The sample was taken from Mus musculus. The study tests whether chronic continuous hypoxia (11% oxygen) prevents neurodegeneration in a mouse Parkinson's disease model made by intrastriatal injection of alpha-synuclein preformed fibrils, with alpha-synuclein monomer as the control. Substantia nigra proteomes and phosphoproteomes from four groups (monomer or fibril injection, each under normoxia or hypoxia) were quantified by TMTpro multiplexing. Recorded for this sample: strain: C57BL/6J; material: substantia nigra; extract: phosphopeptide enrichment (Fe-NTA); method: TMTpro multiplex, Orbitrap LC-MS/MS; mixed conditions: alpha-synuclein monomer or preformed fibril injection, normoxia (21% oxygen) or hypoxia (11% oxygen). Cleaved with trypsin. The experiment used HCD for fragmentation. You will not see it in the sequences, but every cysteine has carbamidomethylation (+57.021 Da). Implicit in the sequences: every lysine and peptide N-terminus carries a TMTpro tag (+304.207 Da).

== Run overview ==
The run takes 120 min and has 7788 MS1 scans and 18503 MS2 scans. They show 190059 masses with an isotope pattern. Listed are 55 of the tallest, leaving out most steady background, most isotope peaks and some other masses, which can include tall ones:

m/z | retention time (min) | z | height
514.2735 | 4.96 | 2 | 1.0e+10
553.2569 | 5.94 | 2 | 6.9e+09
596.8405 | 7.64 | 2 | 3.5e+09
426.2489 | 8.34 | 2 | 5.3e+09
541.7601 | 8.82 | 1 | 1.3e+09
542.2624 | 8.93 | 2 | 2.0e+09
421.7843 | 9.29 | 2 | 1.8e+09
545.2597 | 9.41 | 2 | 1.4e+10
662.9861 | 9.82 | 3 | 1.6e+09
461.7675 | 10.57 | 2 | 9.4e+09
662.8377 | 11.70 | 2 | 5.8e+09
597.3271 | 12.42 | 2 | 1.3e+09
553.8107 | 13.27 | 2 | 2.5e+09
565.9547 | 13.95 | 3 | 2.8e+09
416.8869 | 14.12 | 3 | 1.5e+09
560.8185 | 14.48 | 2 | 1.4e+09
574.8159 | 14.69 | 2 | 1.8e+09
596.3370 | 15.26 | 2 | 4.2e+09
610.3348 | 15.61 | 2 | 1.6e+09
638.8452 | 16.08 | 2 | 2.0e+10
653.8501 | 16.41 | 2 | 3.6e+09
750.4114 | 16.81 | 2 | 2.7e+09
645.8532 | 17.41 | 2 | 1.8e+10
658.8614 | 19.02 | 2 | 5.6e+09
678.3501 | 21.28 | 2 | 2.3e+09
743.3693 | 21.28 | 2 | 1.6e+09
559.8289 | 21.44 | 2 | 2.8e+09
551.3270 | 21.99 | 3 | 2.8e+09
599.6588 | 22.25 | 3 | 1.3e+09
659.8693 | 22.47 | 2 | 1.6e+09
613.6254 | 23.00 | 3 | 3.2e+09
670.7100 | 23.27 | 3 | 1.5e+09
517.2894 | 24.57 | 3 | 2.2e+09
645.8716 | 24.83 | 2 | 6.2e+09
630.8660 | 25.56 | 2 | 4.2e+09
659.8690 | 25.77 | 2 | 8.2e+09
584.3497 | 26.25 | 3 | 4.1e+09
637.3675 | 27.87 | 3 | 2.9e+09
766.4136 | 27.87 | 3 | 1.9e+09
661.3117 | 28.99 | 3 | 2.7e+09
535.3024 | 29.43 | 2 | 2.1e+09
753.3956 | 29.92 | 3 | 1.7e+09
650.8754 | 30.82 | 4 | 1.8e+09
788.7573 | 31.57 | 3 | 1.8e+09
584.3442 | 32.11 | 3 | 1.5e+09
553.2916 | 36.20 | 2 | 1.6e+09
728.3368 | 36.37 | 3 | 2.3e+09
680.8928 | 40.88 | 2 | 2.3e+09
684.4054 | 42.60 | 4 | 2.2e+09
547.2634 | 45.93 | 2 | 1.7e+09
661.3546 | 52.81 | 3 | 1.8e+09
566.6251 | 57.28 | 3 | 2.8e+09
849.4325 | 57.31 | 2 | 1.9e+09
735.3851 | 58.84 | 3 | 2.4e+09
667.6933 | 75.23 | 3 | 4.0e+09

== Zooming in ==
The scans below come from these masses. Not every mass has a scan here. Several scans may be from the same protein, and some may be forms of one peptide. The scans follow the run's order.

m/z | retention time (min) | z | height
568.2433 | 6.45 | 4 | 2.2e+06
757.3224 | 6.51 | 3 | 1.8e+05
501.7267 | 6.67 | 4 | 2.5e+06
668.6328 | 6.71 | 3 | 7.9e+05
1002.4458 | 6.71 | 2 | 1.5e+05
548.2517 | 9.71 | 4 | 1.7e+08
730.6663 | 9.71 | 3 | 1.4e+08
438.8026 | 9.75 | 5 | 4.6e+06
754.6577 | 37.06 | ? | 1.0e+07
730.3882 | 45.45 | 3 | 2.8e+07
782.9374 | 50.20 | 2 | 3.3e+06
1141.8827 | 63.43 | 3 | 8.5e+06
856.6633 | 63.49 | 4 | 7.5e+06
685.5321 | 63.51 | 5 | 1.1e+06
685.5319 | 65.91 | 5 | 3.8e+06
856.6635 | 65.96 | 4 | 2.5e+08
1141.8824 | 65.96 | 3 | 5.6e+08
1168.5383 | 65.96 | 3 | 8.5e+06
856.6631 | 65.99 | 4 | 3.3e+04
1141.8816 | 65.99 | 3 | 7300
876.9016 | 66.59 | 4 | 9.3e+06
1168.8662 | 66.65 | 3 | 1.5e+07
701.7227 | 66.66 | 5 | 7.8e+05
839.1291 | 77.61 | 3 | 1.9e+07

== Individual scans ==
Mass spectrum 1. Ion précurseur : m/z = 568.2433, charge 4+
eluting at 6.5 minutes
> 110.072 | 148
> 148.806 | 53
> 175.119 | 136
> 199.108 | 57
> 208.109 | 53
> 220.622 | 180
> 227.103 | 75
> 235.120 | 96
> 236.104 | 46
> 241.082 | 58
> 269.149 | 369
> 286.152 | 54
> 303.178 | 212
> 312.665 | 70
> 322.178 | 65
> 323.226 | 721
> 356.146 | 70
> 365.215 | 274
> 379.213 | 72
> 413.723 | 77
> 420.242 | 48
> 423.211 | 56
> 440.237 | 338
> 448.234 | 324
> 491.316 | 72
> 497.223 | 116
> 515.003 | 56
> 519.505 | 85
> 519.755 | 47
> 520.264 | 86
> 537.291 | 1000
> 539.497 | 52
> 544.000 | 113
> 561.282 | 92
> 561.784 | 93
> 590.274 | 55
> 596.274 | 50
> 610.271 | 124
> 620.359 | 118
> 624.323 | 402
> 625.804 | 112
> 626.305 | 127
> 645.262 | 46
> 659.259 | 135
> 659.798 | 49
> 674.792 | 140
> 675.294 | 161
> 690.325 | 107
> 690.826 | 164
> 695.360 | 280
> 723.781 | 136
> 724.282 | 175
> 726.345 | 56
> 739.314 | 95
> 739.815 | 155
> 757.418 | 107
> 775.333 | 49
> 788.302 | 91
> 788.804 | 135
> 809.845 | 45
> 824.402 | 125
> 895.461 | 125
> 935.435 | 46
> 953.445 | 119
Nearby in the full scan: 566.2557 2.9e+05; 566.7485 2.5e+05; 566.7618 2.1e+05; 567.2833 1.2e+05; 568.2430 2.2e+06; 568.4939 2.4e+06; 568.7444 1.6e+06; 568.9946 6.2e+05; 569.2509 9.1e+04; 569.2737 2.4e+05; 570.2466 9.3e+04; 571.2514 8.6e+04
Proposed peptide: VSEHS[Phospho]S[Phospho]PEEEASPHQR [0.99]
Protein: Protein phosphatase 1 regulatory subunit 1B (Ppp1r1b, Q60829)
Assigned peaks: 175.119 [y(1) +R], 303.178 [y(2) +Q], 440.237 [y(3) +H], 220.622 [y(3)(2+)], 537.291 [y(4) +P], 269.149 [y(4)(2+)], 624.323 [y(5) +S], 312.665 [y(5)(2+)], 695.360 [y(6) +A], 824.402 [y(7) +E], 953.445 [y(8) +E], 590.274 [y(10)(2+) +PE], 491.316 [b(2) +VS], 620.359 [b(3) +E], 757.418 [b(4) +H], 379.213 [b(4)(2+)], 659.259 [b(8)(2+)], 723.781 [b(9)(2+) +E], 788.302 [b(10)(2+) +E], 286.152 [y(2)-NH3], 423.211 [y(3)-NH3], 520.264 [y(4)-NH3], 935.435 [y(8)-H2O], 413.723 [b(5)-H3PO4(2+)], 497.223 [b(6)-H3PO4(2+)], 610.271 [b(8)-H3PO4(2+)], 674.792 [b(9)-H3PO4(2+)], 739.314 [b(10)-H3PO4(2+)], 199.108 [int PE-CO], 227.103 [int PE], 235.120 [int PH], 356.146 [int PEE], 110.072 [imm. H], 675.294 [b(9)-H3PO4(2+) iso1], 724.282 [b(9)(2+) iso1], 739.815 [b(10)-H3PO4(2+) iso1], 788.804 [b(10)(2+) iso1]

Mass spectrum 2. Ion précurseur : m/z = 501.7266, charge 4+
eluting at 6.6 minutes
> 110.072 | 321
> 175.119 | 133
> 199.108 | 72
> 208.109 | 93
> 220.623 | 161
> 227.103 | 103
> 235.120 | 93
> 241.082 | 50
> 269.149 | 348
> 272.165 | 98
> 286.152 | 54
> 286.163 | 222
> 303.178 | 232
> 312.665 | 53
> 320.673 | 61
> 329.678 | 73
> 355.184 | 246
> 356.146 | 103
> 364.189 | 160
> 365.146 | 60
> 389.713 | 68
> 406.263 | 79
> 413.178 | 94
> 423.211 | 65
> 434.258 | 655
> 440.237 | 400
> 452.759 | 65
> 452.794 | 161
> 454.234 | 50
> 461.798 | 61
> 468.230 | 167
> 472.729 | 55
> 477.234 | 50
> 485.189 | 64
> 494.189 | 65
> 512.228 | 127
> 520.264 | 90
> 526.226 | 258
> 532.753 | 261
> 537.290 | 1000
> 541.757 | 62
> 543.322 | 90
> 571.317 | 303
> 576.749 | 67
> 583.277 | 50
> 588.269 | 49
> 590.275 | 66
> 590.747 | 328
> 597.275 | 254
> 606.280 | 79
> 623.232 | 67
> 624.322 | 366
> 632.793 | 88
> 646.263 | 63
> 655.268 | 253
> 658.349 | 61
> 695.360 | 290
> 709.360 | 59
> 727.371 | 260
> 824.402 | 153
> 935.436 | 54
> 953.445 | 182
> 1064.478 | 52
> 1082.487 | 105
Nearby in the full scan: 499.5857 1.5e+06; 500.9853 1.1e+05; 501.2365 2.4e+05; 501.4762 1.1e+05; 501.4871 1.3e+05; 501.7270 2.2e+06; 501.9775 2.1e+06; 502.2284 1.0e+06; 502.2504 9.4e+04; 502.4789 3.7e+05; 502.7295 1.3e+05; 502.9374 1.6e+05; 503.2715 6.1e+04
Against scan 1, the neutral mass is about 266.07 Da lighter. Recurring here: that scan's y(4), y(4)(2+), y(5), y(5)(2+), y(6), y(7), y(8) and y(10)(2+). Shifted by that mass, divided by the ion's charge: scan 1's b(8)(2+) to 526.226 (b(6)(2+) here), b(9)(2+) to 590.747 (b(7)(2+) here), b(10)(2+) to 655.268 (b(8)(2+) here).
Proposed peptide: EHSS[Phospho]PEEEASPHQR [0.95]
Protein: Protein phosphatase 1 regulatory subunit 1B (Ppp1r1b, Q60829)
Assigned peaks: 175.119 [y(1) +R], 303.178 [y(2) +Q], 440.237 [y(3) +H], 220.623 [y(3)(2+)], 537.290 [y(4) +P], 269.149 [y(4)(2+)], 624.322 [y(5) +S], 312.665 [y(5)(2+)], 695.360 [y(6) +A], 824.402 [y(7) +E], 953.445 [y(8) +E], 1082.487 [y(9) +E], 590.275 [y(10)(2+) +P], 434.258 [b(1) +E], 571.317 [b(2) +H], 286.163 [b(2)(2+)], 658.349 [b(3) +S], 329.678 [b(3)(2+)], 413.178 [b(4)(2+) +S[Phospho]], 526.226 [b(6)(2+) +PE], 590.747 [b(7)(2+) +E], 655.268 [b(8)(2+) +E], 286.152 [y(2)-NH3], 423.211 [y(3)-NH3], 520.264 [y(4)-NH3], 935.436 [y(8)-H2O], 1064.478 [y(9)-H2O], 320.673 [b(3)-H2O(2+)], 727.371 [b(4)-H3PO4], 364.189 [b(4)-H3PO4(2+)], 606.280 [b(8)-H3PO4(2+)], 646.263 [b(8)-H2O(2+)], 406.263 [a(1)], 543.322 [a(2)], 199.108 [int PE-CO], 227.103 [int PE], 235.120 [int PH], 356.146 [int PEE], 485.189 [int PEEE], 110.072 [imm. H]

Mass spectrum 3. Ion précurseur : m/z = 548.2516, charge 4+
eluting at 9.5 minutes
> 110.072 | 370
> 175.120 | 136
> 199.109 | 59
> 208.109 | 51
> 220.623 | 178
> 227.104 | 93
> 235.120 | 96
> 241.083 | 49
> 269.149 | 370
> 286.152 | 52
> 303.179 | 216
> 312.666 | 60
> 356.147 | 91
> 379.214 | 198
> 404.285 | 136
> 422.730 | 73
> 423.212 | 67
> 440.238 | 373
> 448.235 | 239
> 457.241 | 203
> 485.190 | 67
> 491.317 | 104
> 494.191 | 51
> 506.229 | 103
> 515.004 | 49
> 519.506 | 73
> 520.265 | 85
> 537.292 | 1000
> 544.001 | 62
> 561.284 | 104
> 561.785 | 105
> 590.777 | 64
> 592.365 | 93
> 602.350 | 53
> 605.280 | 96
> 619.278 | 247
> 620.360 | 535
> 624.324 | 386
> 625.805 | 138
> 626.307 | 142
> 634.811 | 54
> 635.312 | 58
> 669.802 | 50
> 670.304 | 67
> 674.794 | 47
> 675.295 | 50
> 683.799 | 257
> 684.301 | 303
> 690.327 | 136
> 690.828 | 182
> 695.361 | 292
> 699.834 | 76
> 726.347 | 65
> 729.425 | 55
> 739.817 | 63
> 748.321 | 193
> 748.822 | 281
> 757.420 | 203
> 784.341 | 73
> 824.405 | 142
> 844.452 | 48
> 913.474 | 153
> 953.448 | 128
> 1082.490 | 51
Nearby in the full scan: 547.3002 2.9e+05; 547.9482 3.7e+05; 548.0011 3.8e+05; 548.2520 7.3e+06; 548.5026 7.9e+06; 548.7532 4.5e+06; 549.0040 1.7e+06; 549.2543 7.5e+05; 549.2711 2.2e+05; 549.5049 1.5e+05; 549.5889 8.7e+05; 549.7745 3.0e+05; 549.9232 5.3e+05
Relative to scan 1, the neutral mass is about 79.97 Da lighter. The peaks in common include that scan's y(3)(2+), y(4), y(4)(2+), y(5), y(5)(2+), y(6), y(7) and y(8). Moved by the same mass, divided by the ion's charge: that scan's b(8)(2+) to 619.278, b(9)(2+) to 683.799, b(10)(2+) to 748.321.
Proposed peptide: VSEHSS[Phospho]PEEEASPHQR [0.99]
Protein: Protein phosphatase 1 regulatory subunit 1B (Ppp1r1b, Q60829)
Assigned peaks: 175.120 [y(1) +R], 303.179 [y(2) +Q], 440.238 [y(3) +H], 220.623 [y(3)(2+)], 537.292 [y(4) +P], 269.149 [y(4)(2+)], 624.324 [y(5) +S], 312.666 [y(5)(2+)], 695.361 [y(6) +A], 824.405 [y(7) +E], 953.448 [y(8) +E], 1082.490 [y(9) +E], 404.285 [b(1) +V], 491.317 [b(2) +S], 620.360 [b(3) +E], 757.420 [b(4) +H], 379.214 [b(4)(2+)], 844.452 [b(5) +S], 422.730 [b(5)(2+)], 506.229 [b(6)(2+) +S[Phospho]], 619.278 [b(8)(2+) +PE], 683.799 [b(9)(2+) +E], 748.321 [b(10)(2+) +E], 286.152 [y(2)-NH3], 423.212 [y(3)-NH3], 520.265 [y(4)-NH3], 602.350 [b(3)-H2O], 913.474 [b(6)-H3PO4], 457.241 [b(6)-H3PO4(2+)], 634.811 [b(9)-H3PO4(2+)], 674.794 [b(9)-H2O(2+)], 592.365 [a(3)], 729.425 [a(4)], 544.001 [precursor-NH3(4+)], 199.109 [int PE-CO], 227.104 [int PE], 235.120 [int PH], 356.147 [int PEE], 485.190 [int PEEE], 110.072 [imm. H], 635.312 [b(9)-H3PO4(2+) iso1], 675.295 [b(9)-H2O(2+) iso1], 684.301 [b(9)(2+) iso1], 748.822 [b(10)(2+) iso1]

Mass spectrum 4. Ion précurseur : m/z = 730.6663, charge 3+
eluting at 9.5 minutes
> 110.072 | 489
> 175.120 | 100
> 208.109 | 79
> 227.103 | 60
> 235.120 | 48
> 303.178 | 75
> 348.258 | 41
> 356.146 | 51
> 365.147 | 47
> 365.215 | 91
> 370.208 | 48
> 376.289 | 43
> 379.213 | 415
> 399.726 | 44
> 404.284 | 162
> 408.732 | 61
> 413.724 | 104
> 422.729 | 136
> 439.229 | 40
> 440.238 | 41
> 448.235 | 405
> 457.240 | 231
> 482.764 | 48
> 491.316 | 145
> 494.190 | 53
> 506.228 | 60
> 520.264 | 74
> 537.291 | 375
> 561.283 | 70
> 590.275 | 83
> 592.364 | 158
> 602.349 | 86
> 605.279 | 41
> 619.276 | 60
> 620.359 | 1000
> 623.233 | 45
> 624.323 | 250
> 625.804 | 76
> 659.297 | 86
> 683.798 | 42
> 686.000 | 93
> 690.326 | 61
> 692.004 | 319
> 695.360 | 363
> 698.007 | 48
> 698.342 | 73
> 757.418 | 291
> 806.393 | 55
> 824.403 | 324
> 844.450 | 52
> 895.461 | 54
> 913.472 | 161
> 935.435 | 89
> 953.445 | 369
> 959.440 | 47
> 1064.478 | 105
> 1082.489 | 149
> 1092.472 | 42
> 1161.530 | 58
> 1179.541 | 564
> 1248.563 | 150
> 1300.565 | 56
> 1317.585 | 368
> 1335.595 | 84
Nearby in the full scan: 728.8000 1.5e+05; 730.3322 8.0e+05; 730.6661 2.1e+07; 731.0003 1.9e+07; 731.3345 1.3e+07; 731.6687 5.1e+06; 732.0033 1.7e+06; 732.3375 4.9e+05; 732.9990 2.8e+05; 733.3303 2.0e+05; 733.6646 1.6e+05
The same neutral mass as scan 3, in a different charge state and at about the same time. Shared peaks include scan 3's y(2), y(3), y(4), y(5), y(6), y(7), y(8) and y(9).
Proposed peptide: VSEHSS[Phospho]PEEEASPHQR [0.99]
Protein: Protein phosphatase 1 regulatory subunit 1B (Ppp1r1b, Q60829)
Assigned peaks: 175.120 [y(1) +R], 303.178 [y(2) +Q], 440.238 [y(3) +H], 537.291 [y(4) +P], 624.323 [y(5) +S], 695.360 [y(6) +A], 824.403 [y(7) +E], 953.445 [y(8) +E], 1082.489 [y(9) +E], 1179.541 [y(10) +P], 590.275 [y(10)(2+)], 404.284 [b(1) +V], 491.316 [b(2) +S], 620.359 [b(3) +E], 757.418 [b(4) +H], 379.213 [b(4)(2+)], 844.450 [b(5) +S], 422.729 [b(5)(2+)], 506.228 [b(6)(2+) +S[Phospho]], 619.276 [b(8)(2+) +PE], 683.798 [b(9)(2+) +E], 520.264 [y(4)-NH3], 806.393 [y(7)-H2O], 935.435 [y(8)-H2O], 1064.478 [y(9)-H2O], 1161.530 [y(10)-H2O], 1248.563 [y(11)-H3PO4], 1335.595 [y(12)-H3PO4], 602.349 [b(3)-H2O], 370.208 [b(4)-H2O(2+)], 413.724 [b(5)-H2O(2+)], 913.472 [b(6)-H3PO4], 457.240 [b(6)-H3PO4(2+)], 376.289 [a(1)], 592.364 [a(3)], 698.007 [precursor-H3PO4(3+)], 227.103 [int PE], 235.120 [int PH], 356.146 [int PEE], 110.072 [imm. H], 698.342 [precursor-H3PO4(3+) iso1]

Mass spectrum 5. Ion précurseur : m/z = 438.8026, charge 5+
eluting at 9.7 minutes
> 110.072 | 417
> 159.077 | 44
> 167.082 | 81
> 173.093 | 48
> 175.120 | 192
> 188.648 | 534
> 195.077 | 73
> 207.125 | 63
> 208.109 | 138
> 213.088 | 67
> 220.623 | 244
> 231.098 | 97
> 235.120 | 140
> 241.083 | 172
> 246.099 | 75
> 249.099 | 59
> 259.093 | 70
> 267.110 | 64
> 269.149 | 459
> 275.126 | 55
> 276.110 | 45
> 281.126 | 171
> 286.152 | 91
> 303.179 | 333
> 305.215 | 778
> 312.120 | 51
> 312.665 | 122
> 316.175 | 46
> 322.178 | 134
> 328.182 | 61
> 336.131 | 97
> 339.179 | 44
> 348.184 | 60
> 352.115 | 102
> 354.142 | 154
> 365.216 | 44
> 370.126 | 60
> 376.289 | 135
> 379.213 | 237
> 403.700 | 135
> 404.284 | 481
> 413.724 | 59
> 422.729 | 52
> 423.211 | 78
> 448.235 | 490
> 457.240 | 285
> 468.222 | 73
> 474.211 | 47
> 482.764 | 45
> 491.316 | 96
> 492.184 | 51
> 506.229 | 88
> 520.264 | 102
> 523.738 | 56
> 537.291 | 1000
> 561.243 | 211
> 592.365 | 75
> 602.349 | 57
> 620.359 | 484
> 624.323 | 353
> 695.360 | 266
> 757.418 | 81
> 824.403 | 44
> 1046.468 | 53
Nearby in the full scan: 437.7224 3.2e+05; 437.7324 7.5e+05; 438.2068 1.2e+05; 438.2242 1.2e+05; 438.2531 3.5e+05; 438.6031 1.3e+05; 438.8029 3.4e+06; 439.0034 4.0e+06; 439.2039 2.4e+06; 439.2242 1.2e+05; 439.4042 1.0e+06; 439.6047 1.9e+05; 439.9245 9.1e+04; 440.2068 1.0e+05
Same neutral mass as scan 4, in a different charge state and at about the same time. Recurring here: that scan's b(5)(2+), b(6)(2+), y(1), y(2), y(4), y(5), y(6) and y(7).
Proposed peptide: VSEHSS[Phospho]PEEEASPHQR [0.65]; alternatively VSEHS[Phospho]SPEEEASPHQR [0.35]
The fragments leave the site open.
Protein: Protein phosphatase 1 regulatory subunit 1B (Ppp1r1b, Q60829)
Assigned peaks for the first candidate: 175.120 [y(1) +R], 303.179 [y(2) +Q], 220.623 [y(3)(2+) +H], 537.291 [y(4) +P], 269.149 [y(4)(2+)], 624.323 [y(5) +S], 312.665 [y(5)(2+)], 695.360 [y(6) +A], 348.184 [y(6)(2+)], 824.403 [y(7) +E], 404.284 [b(1) +V], 491.316 [b(2) +S], 620.359 [b(3) +E], 757.418 [b(4) +H], 379.213 [b(4)(2+)], 422.729 [b(5)(2+) +S], 506.229 [b(6)(2+) +S[Phospho]], 286.152 [y(2)-NH3], 423.211 [y(3)-NH3], 520.264 [y(4)-NH3], 339.179 [y(6)-H2O(2+)], 403.700 [y(7)-H2O(2+)], 468.222 [y(8)-H2O(2+)], 602.349 [b(3)-H2O], 413.724 [b(5)-H2O(2+)], 457.240 [b(6)-H3PO4(2+)], 376.289 [a(1)], 592.365 [a(3)], 159.077 [int AS], 207.125 [int PH-CO], 231.098 [int EE-CO], 235.120 [int PH], 241.083 [int EE-H2O], 249.099 [int EH-H2O], 259.093 [int EE], 267.110 [int EH], 336.131 [int SEH-H2O], 354.142 [int SEH], 110.072 [imm. H], 305.215 [tag ion]

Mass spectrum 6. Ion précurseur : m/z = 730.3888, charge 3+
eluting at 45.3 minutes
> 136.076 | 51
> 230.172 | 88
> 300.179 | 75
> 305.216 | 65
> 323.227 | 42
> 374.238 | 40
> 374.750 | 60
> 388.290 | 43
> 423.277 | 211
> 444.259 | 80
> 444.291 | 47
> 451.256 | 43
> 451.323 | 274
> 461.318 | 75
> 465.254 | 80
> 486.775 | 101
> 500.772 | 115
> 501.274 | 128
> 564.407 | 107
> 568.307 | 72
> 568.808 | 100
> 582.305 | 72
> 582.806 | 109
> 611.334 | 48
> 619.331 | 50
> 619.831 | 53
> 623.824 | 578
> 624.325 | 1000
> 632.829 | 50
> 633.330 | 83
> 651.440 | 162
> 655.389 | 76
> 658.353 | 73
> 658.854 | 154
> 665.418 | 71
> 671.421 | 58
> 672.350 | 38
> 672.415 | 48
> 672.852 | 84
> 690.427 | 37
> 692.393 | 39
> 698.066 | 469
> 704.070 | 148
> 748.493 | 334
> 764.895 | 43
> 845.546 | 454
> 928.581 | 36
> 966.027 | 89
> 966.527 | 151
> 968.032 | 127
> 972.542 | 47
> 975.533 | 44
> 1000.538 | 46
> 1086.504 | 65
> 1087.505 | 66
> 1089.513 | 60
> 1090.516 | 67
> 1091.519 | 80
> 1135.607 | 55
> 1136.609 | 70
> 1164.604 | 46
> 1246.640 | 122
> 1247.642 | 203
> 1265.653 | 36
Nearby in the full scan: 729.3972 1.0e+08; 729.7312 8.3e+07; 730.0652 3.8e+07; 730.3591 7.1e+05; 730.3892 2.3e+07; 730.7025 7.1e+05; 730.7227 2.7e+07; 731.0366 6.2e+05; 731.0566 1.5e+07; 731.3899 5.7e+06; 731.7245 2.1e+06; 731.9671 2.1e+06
Proposed peptide: RPNPCAYT[Phospho]PPSLK [0.99]
Protein: Protein phosphatase 1 regulatory subunit 1B (Ppp1r1b, Q60829)
Assigned peaks: 451.323 [y(1) +K], 564.407 [y(2) +L], 651.440 [y(3) +S], 748.493 [y(4) +P], 374.750 [y(4)(2+)], 845.546 [y(5) +P], 423.277 [y(5)(2+)], 461.318 [b(1) +R], 672.415 [b(3) +PN], 465.254 [b(5)(2+) +PC], 1000.538 [b(6) +A], 500.772 [b(6)(2+)], 582.305 [b(7)(2+) +Y], 928.581 [y(6)-H3PO4], 655.389 [b(3)-NH3], 1246.640 [b(8)-H3PO4], 623.824 [b(8)-H3PO4(2+)], 672.350 [b(9)-H3PO4(2+)], 972.542 [a(6)], 136.076 [imm. Y], 305.216 [tag ion], 501.274 [b(6)(2+) iso1]

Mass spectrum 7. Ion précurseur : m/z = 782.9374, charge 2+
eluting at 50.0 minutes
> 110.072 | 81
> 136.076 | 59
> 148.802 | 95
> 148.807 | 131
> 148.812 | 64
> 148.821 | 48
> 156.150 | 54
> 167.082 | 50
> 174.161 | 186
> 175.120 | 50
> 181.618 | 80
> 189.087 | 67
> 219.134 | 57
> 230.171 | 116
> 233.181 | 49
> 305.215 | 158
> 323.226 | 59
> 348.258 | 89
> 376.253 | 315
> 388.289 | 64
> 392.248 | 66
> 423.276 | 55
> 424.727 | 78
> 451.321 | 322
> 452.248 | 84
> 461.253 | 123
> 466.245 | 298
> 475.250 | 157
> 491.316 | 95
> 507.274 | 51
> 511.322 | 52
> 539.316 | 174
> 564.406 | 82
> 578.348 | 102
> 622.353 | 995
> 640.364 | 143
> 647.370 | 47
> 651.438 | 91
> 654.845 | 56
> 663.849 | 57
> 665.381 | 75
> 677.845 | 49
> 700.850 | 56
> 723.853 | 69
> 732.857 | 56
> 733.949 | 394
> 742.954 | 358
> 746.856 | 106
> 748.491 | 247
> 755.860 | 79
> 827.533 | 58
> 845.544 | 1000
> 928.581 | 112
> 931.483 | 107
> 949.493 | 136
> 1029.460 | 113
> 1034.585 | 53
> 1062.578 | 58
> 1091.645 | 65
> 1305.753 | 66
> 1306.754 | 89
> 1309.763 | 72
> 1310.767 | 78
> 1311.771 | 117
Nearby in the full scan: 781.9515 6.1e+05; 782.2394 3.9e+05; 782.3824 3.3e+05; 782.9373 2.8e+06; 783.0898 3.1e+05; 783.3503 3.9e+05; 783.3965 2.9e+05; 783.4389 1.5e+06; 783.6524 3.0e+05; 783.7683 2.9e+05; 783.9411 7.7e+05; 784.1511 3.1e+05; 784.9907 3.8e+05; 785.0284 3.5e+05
Compared with scan 6, this peptide measures about 624.28 Da lighter. Shared peaks include scan 6's y(1), y(2), y(3), y(4), y(5) and y(5)(2+). Moved by the same mass: scan 6's b(6) to 376.253 (b(1) here).
Proposed peptide: AYT[Phospho]PPSLK [0.99]
Protein: Protein phosphatase 1 regulatory subunit 1B (Ppp1r1b, Q60829)
Assigned peaks: 451.321 [y(1) +K], 564.406 [y(2) +L], 651.438 [y(3) +S], 748.491 [y(4) +P], 845.544 [y(5) +P], 423.276 [y(5)(2+)], 376.253 [b(1) +A], 539.316 [b(2) +Y], 827.533 [y(5)-H2O], 928.581 [y(6)-H3PO4], 1091.645 [y(7)-H3PO4], 622.353 [b(3)-H3PO4], 348.258 [a(1)], 511.322 [a(2)], 733.949 [precursor-H3PO4(2+)], 136.076 [imm. Y], 305.215 [tag ion]

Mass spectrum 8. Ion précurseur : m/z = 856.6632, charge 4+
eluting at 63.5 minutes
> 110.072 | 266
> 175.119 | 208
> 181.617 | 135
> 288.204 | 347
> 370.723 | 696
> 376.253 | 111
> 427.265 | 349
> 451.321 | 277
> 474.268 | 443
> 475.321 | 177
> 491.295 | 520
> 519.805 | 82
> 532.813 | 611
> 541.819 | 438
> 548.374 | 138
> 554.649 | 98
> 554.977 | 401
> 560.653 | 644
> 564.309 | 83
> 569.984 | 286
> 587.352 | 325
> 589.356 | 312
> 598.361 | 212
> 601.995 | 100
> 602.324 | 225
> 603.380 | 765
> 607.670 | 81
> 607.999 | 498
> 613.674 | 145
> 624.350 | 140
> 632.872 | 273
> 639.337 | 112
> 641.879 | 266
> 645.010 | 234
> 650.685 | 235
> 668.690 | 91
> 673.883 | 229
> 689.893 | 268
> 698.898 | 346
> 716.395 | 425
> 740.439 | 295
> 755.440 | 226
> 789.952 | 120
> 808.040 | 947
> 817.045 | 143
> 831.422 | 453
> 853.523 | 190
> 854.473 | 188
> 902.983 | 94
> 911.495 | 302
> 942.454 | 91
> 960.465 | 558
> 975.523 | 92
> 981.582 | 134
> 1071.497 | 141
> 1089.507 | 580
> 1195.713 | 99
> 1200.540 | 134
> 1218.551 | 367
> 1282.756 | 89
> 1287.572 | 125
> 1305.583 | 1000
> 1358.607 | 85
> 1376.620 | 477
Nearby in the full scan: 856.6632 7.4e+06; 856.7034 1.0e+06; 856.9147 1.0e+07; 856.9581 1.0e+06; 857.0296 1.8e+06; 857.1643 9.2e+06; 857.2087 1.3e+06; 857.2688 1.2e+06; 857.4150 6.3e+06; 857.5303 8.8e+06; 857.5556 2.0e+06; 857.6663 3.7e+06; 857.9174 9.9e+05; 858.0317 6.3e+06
Proposed peptide: AVQHLQTISNLS[Phospho]ENQASEEEDELGELR [0.95]
Protein: Protein phosphatase 1 regulatory subunit 1B (Ppp1r1b, Q60829)
Assigned peaks: 175.119 [y(1) +R], 288.204 [y(2) +L], 474.268 [y(4) +GE], 587.352 [y(5) +L], 716.395 [y(6) +E], 831.422 [y(7) +D], 960.465 [y(8) +E], 1089.507 [y(9) +E], 1218.551 [y(10) +E], 1305.583 [y(11) +S], 1376.620 [y(12) +A], 376.253 [b(1) +A], 475.321 [b(2) +V], 603.380 [b(3) +Q], 740.439 [b(4) +H], 370.723 [b(4)(2+)], 853.523 [b(5) +L], 427.265 [b(5)(2+)], 981.582 [b(6) +Q], 491.295 [b(6)(2+)], 541.819 [b(7)(2+) +T], 1195.713 [b(8) +I], 598.361 [b(8)(2+)], 1282.756 [b(9) +S], 641.879 [b(9)(2+)], 698.898 [b(10)(2+) +N], 755.440 [b(11)(2+) +L], 942.454 [y(8)-H2O], 1071.497 [y(9)-H2O], 1200.540 [y(10)-H2O], 1287.572 [y(11)-H2O], 1358.607 [y(12)-H2O], 532.813 [b(7)-H2O(2+)], 589.356 [b(8)-H2O(2+)], 632.872 [b(9)-H2O(2+)], 689.893 [b(10)-H2O(2+)], 789.952 [b(12)-H3PO4(2+)], 854.473 [b(13)-H3PO4(2+)], 911.495 [b(14)-H3PO4(2+)], 975.523 [b(15)-H3PO4(2+)], 110.072 [imm. H]

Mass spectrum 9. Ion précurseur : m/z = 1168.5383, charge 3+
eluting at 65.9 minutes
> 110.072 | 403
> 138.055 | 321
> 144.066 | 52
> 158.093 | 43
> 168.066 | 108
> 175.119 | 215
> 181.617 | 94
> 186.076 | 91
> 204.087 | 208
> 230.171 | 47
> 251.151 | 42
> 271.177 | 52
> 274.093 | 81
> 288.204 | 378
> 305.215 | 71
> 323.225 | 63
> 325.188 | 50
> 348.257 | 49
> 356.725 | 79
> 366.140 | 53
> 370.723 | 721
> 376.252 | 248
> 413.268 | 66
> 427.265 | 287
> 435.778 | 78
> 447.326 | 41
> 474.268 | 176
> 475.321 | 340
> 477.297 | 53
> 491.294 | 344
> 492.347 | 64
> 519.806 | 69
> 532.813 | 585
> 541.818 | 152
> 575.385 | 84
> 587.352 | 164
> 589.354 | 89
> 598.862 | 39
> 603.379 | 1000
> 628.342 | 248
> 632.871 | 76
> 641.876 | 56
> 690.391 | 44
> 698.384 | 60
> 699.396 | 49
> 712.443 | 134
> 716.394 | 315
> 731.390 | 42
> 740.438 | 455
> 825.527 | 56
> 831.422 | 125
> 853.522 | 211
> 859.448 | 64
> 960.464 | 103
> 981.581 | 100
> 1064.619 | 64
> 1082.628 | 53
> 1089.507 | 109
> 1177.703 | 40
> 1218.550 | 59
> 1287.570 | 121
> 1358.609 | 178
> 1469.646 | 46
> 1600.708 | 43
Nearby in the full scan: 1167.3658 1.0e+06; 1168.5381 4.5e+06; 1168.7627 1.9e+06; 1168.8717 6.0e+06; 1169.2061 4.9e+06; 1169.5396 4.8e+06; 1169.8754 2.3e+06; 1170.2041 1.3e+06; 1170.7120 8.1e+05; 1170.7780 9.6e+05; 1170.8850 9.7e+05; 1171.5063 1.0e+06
Proposed peptide: AVQHLQTIS[Phospho]NLSENQAS[Phospho]EEEDELGELR [0.50]; alternatively AVQHLQTISNLS[Phospho]ENQAS[Phospho]EEEDELGELR [0.40]; alternatively AVQHLQT[Phospho]ISNLSENQAS[Phospho]EEEDELGELR [0.10]
The fragments leave the site open.
Protein: Protein phosphatase 1 regulatory subunit 1B (Ppp1r1b, Q60829)
Assigned peaks for the first candidate: 175.119 [y(1) +R], 288.204 [y(2) +L], 474.268 [y(4) +GE], 587.352 [y(5) +L], 716.394 [y(6) +E], 831.422 [y(7) +D], 960.464 [y(8) +E], 1089.507 [y(9) +E], 1218.550 [y(10) +E], 376.252 [b(1) +A], 475.321 [b(2) +V], 603.379 [b(3) +Q], 740.438 [b(4) +H], 370.723 [b(4)(2+)], 853.522 [b(5) +L], 427.265 [b(5)(2+)], 981.581 [b(6) +Q], 491.294 [b(6)(2+)], 1082.628 [b(7) +T], 541.818 [b(7)(2+)], 158.093 [y(1)-NH3], 271.177 [y(2)-NH3], 698.384 [y(6)-H2O], 1287.570 [y(11)-H3PO4], 1358.609 [y(12)-H3PO4], 1600.708 [y(14)-H3PO4], 1064.619 [b(7)-H2O], 532.813 [b(7)-H2O(2+)], 1177.703 [b(8)-H2O], 589.354 [b(8)-H2O(2+)], 632.871 [b(9)-H3PO4(2+)], 348.257 [a(1)], 447.326 [a(2)], 575.385 [a(3)], 712.443 [a(4)], 825.527 [a(5)], 251.151 [int HL], 110.072 [imm. H], 305.215 [tag ion]

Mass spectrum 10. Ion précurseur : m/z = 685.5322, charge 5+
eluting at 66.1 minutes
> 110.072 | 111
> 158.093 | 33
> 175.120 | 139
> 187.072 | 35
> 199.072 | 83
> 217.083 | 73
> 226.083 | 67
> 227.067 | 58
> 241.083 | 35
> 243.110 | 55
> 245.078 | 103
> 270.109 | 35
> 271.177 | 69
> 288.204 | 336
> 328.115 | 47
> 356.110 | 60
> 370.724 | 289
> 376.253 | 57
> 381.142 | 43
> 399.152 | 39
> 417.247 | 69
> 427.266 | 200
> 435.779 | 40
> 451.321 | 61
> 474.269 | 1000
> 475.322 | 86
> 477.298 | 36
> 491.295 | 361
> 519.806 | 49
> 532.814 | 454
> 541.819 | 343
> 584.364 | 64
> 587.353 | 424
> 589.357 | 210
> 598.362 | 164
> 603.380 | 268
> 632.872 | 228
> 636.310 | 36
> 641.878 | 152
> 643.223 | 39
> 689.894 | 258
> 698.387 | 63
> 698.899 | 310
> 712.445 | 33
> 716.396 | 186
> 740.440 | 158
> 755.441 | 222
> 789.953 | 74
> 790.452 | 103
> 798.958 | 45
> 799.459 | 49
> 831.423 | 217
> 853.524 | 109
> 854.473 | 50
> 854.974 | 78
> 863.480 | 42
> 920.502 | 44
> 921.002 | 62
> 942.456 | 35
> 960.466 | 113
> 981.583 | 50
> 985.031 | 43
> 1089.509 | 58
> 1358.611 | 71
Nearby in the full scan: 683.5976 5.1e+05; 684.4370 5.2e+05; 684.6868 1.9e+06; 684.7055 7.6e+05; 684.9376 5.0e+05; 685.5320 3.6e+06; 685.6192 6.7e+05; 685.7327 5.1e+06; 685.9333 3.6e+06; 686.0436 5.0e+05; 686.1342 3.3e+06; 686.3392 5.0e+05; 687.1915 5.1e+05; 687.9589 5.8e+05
The same neutral mass as scan 8, in a different charge state, but 3 min later. A modification may sit on another residue here, which would move the fragments between the two sites. The peaks in common include that scan's y(1), y(2), y(4), y(5), y(6), y(7), y(8) and y(9).
Proposed peptide: AVQHLQTISNLSENQAS[Phospho]EEEDELGELR [0.98]
Protein: Protein phosphatase 1 regulatory subunit 1B (Ppp1r1b, Q60829)
Assigned peaks: 175.120 [y(1) +R], 288.204 [y(2) +L], 417.247 [y(3) +E], 474.269 [y(4) +G], 587.353 [y(5) +L], 716.396 [y(6) +E], 831.423 [y(7) +D], 960.466 [y(8) +E], 1089.509 [y(9) +E], 376.253 [b(1) +A], 475.322 [b(2) +V], 603.380 [b(3) +Q], 740.440 [b(4) +H], 370.724 [b(4)(2+)], 853.524 [b(5) +L], 427.266 [b(5)(2+)], 981.583 [b(6) +Q], 491.295 [b(6)(2+)], 541.819 [b(7)(2+) +T], 598.362 [b(8)(2+) +I], 641.878 [b(9)(2+) +S], 698.899 [b(10)(2+) +N], 755.441 [b(11)(2+) +L], 798.958 [b(12)(2+) +S], 863.480 [b(13)(2+) +E], 920.502 [b(14)(2+) +N], 158.093 [y(1)-NH3], 271.177 [y(2)-NH3], 698.387 [y(6)-H2O], 942.456 [y(8)-H2O], 1358.611 [y(12)-H3PO4], 532.814 [b(7)-H2O(2+)], 589.357 [b(8)-H2O(2+)], 632.872 [b(9)-H2O(2+)], 689.894 [b(10)-H2O(2+)], 789.953 [b(12)-H2O(2+)], 790.452 [b(12)-NH3(2+)], 854.473 [b(13)-H2O(2+)], 854.974 [b(13)-NH3(2+)], 712.445 [a(4)], 187.072 [int GE], 199.072 [int SE-H2O], 217.083 [int SE], 227.067 [int ED-H2O], 243.110 [int NQ], 245.078 [int ED], 110.072 [imm. H], 799.459 [b(12)(2+) iso1], 921.002 [b(14)(2+) iso1]

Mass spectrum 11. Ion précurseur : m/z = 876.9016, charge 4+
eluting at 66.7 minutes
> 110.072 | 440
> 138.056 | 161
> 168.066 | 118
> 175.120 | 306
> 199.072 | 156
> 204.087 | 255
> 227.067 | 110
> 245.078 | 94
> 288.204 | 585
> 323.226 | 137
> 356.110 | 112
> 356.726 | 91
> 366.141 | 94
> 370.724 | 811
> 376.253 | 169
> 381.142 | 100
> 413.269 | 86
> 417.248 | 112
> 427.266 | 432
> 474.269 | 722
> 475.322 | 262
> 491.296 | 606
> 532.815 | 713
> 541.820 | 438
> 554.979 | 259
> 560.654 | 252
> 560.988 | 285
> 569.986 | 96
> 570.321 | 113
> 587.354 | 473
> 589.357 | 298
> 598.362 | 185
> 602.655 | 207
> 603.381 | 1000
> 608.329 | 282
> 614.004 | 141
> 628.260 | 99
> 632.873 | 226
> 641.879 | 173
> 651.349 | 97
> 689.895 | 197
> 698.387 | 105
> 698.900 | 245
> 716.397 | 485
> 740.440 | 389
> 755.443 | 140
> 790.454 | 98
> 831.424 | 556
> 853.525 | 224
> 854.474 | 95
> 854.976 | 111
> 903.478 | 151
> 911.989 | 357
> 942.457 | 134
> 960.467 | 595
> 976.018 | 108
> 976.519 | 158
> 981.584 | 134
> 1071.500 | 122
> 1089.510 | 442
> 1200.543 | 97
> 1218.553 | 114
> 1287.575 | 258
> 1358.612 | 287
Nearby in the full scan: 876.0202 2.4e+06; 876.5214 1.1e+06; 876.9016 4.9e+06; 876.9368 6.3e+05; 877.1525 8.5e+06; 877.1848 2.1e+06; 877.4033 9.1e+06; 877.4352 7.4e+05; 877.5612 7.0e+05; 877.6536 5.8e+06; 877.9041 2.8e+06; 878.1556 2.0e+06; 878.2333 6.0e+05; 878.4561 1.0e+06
Compared with scan 10, this peptide measures about 80.95 Da heavier. The peaks in common include scan 10's y(2), y(3), y(4), y(5), y(6), y(7), y(8) and y(9).
Proposed peptide: AVQHLQTISNLS[Phospho]EN[Deamidated]QAS[Phospho]EEEDELGELR [0.85]; alternatively something unlisted [0.15]
Protein: Protein phosphatase 1 regulatory subunit 1B (Ppp1r1b, Q60829)
Assigned peaks: 175.120 [y(1) +R], 288.204 [y(2) +L], 417.248 [y(3) +E], 474.269 [y(4) +G], 587.354 [y(5) +L], 716.397 [y(6) +E], 831.424 [y(7) +D], 960.467 [y(8) +E], 1089.510 [y(9) +E], 1218.553 [y(10) +E], 376.253 [b(1) +A], 475.322 [b(2) +V], 603.381 [b(3) +Q], 740.440 [b(4) +H], 370.724 [b(4)(2+)], 853.525 [b(5) +L], 427.266 [b(5)(2+)], 981.584 [b(6) +Q], 491.296 [b(6)(2+)], 541.820 [b(7)(2+) +T], 598.362 [b(8)(2+) +I], 641.879 [b(9)(2+) +S], 698.900 [b(10)(2+) +N], 755.443 [b(11)(2+) +L], 698.387 [y(6)-H2O], 942.457 [y(8)-H2O], 1071.500 [y(9)-H2O], 1200.543 [y(10)-H2O], 1287.575 [y(11)-H3PO4], 1358.612 [y(12)-H3PO4], 532.815 [b(7)-H2O(2+)], 589.357 [b(8)-H2O(2+)], 632.873 [b(9)-H2O(2+)], 689.895 [b(10)-H2O(2+)], 854.474 [b(13)-H3PO4(2+)], 911.989 [b(14)-H3PO4(2+)], 976.018 [b(15)-H3PO4(2+)], 227.067 [int EN[Deamidated]-H2O], 245.078 [int EN[Deamidated]], 110.072 [imm. H], 854.976 [b(13)-H3PO4(2+) iso1], 976.519 [b(15)-H3PO4(2+) iso1]

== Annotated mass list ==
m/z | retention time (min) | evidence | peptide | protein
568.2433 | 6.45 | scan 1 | VSEHS[Phospho]S[Phospho]PEEEASPHQR | Ppp1r1b
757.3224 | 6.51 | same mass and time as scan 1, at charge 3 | VSEHS[Phospho]S[Phospho]PEEEASPHQR | Ppp1r1b
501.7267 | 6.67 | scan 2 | EHSS[Phospho]PEEEASPHQR | Ppp1r1b
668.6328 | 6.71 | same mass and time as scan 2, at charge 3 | EHSS[Phospho]PEEEASPHQR | Ppp1r1b
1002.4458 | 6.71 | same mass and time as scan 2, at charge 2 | EHSS[Phospho]PEEEASPHQR | Ppp1r1b
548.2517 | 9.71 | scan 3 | VSEHSS[Phospho]PEEEASPHQR | Ppp1r1b
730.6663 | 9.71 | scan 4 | VSEHSS[Phospho]PEEEASPHQR | Ppp1r1b
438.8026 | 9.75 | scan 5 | VSEHSS[Phospho]PEEEASPHQR (site uncertain) | Ppp1r1b
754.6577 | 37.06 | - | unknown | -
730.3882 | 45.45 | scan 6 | RPNPCAYT[Phospho]PPSLK | Ppp1r1b
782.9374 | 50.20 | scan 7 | AYT[Phospho]PPSLK | Ppp1r1b
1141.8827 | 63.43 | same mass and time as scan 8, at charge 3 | AVQHLQTISNLS[Phospho]ENQASEEEDELGELR | Ppp1r1b
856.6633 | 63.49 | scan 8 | AVQHLQTISNLS[Phospho]ENQASEEEDELGELR | Ppp1r1b
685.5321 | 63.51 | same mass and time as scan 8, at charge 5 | AVQHLQTISNLS[Phospho]ENQASEEEDELGELR | Ppp1r1b
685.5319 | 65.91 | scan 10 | AVQHLQTISNLSENQAS[Phospho]EEEDELGELR | Ppp1r1b
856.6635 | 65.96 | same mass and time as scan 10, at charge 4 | AVQHLQTISNLSENQAS[Phospho]EEEDELGELR | Ppp1r1b
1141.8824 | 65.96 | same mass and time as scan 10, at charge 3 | AVQHLQTISNLSENQAS[Phospho]EEEDELGELR | Ppp1r1b
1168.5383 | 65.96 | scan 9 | AVQHLQTIS[Phospho]NLSENQAS[Phospho]EEEDELGELR (site uncertain) | Ppp1r1b
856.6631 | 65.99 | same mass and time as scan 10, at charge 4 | AVQHLQTISNLSENQAS[Phospho]EEEDELGELR | Ppp1r1b
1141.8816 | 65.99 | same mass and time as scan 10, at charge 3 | AVQHLQTISNLSENQAS[Phospho]EEEDELGELR | Ppp1r1b
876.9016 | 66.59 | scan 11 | AVQHLQTISNLS[Phospho]EN[Deamidated]QAS[Phospho]EEEDELGELR | Ppp1r1b
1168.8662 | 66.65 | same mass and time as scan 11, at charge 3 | AVQHLQTISNLS[Phospho]EN[Deamidated]QAS[Phospho]EEEDELGELR | Ppp1r1b
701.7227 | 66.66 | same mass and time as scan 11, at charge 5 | AVQHLQTISNLS[Phospho]EN[Deamidated]QAS[Phospho]EEEDELGELR | Ppp1r1b
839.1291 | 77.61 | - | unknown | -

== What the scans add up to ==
- Scans 1, 2, 3, 4, 5, 6, 7, 8, 9, 10 and 11: 5 peptides of Protein phosphatase 1 regulatory subunit 1B (Ppp1r1b, Q60829). These scans cover residues 41-56 and 68-107 of its 194 residues.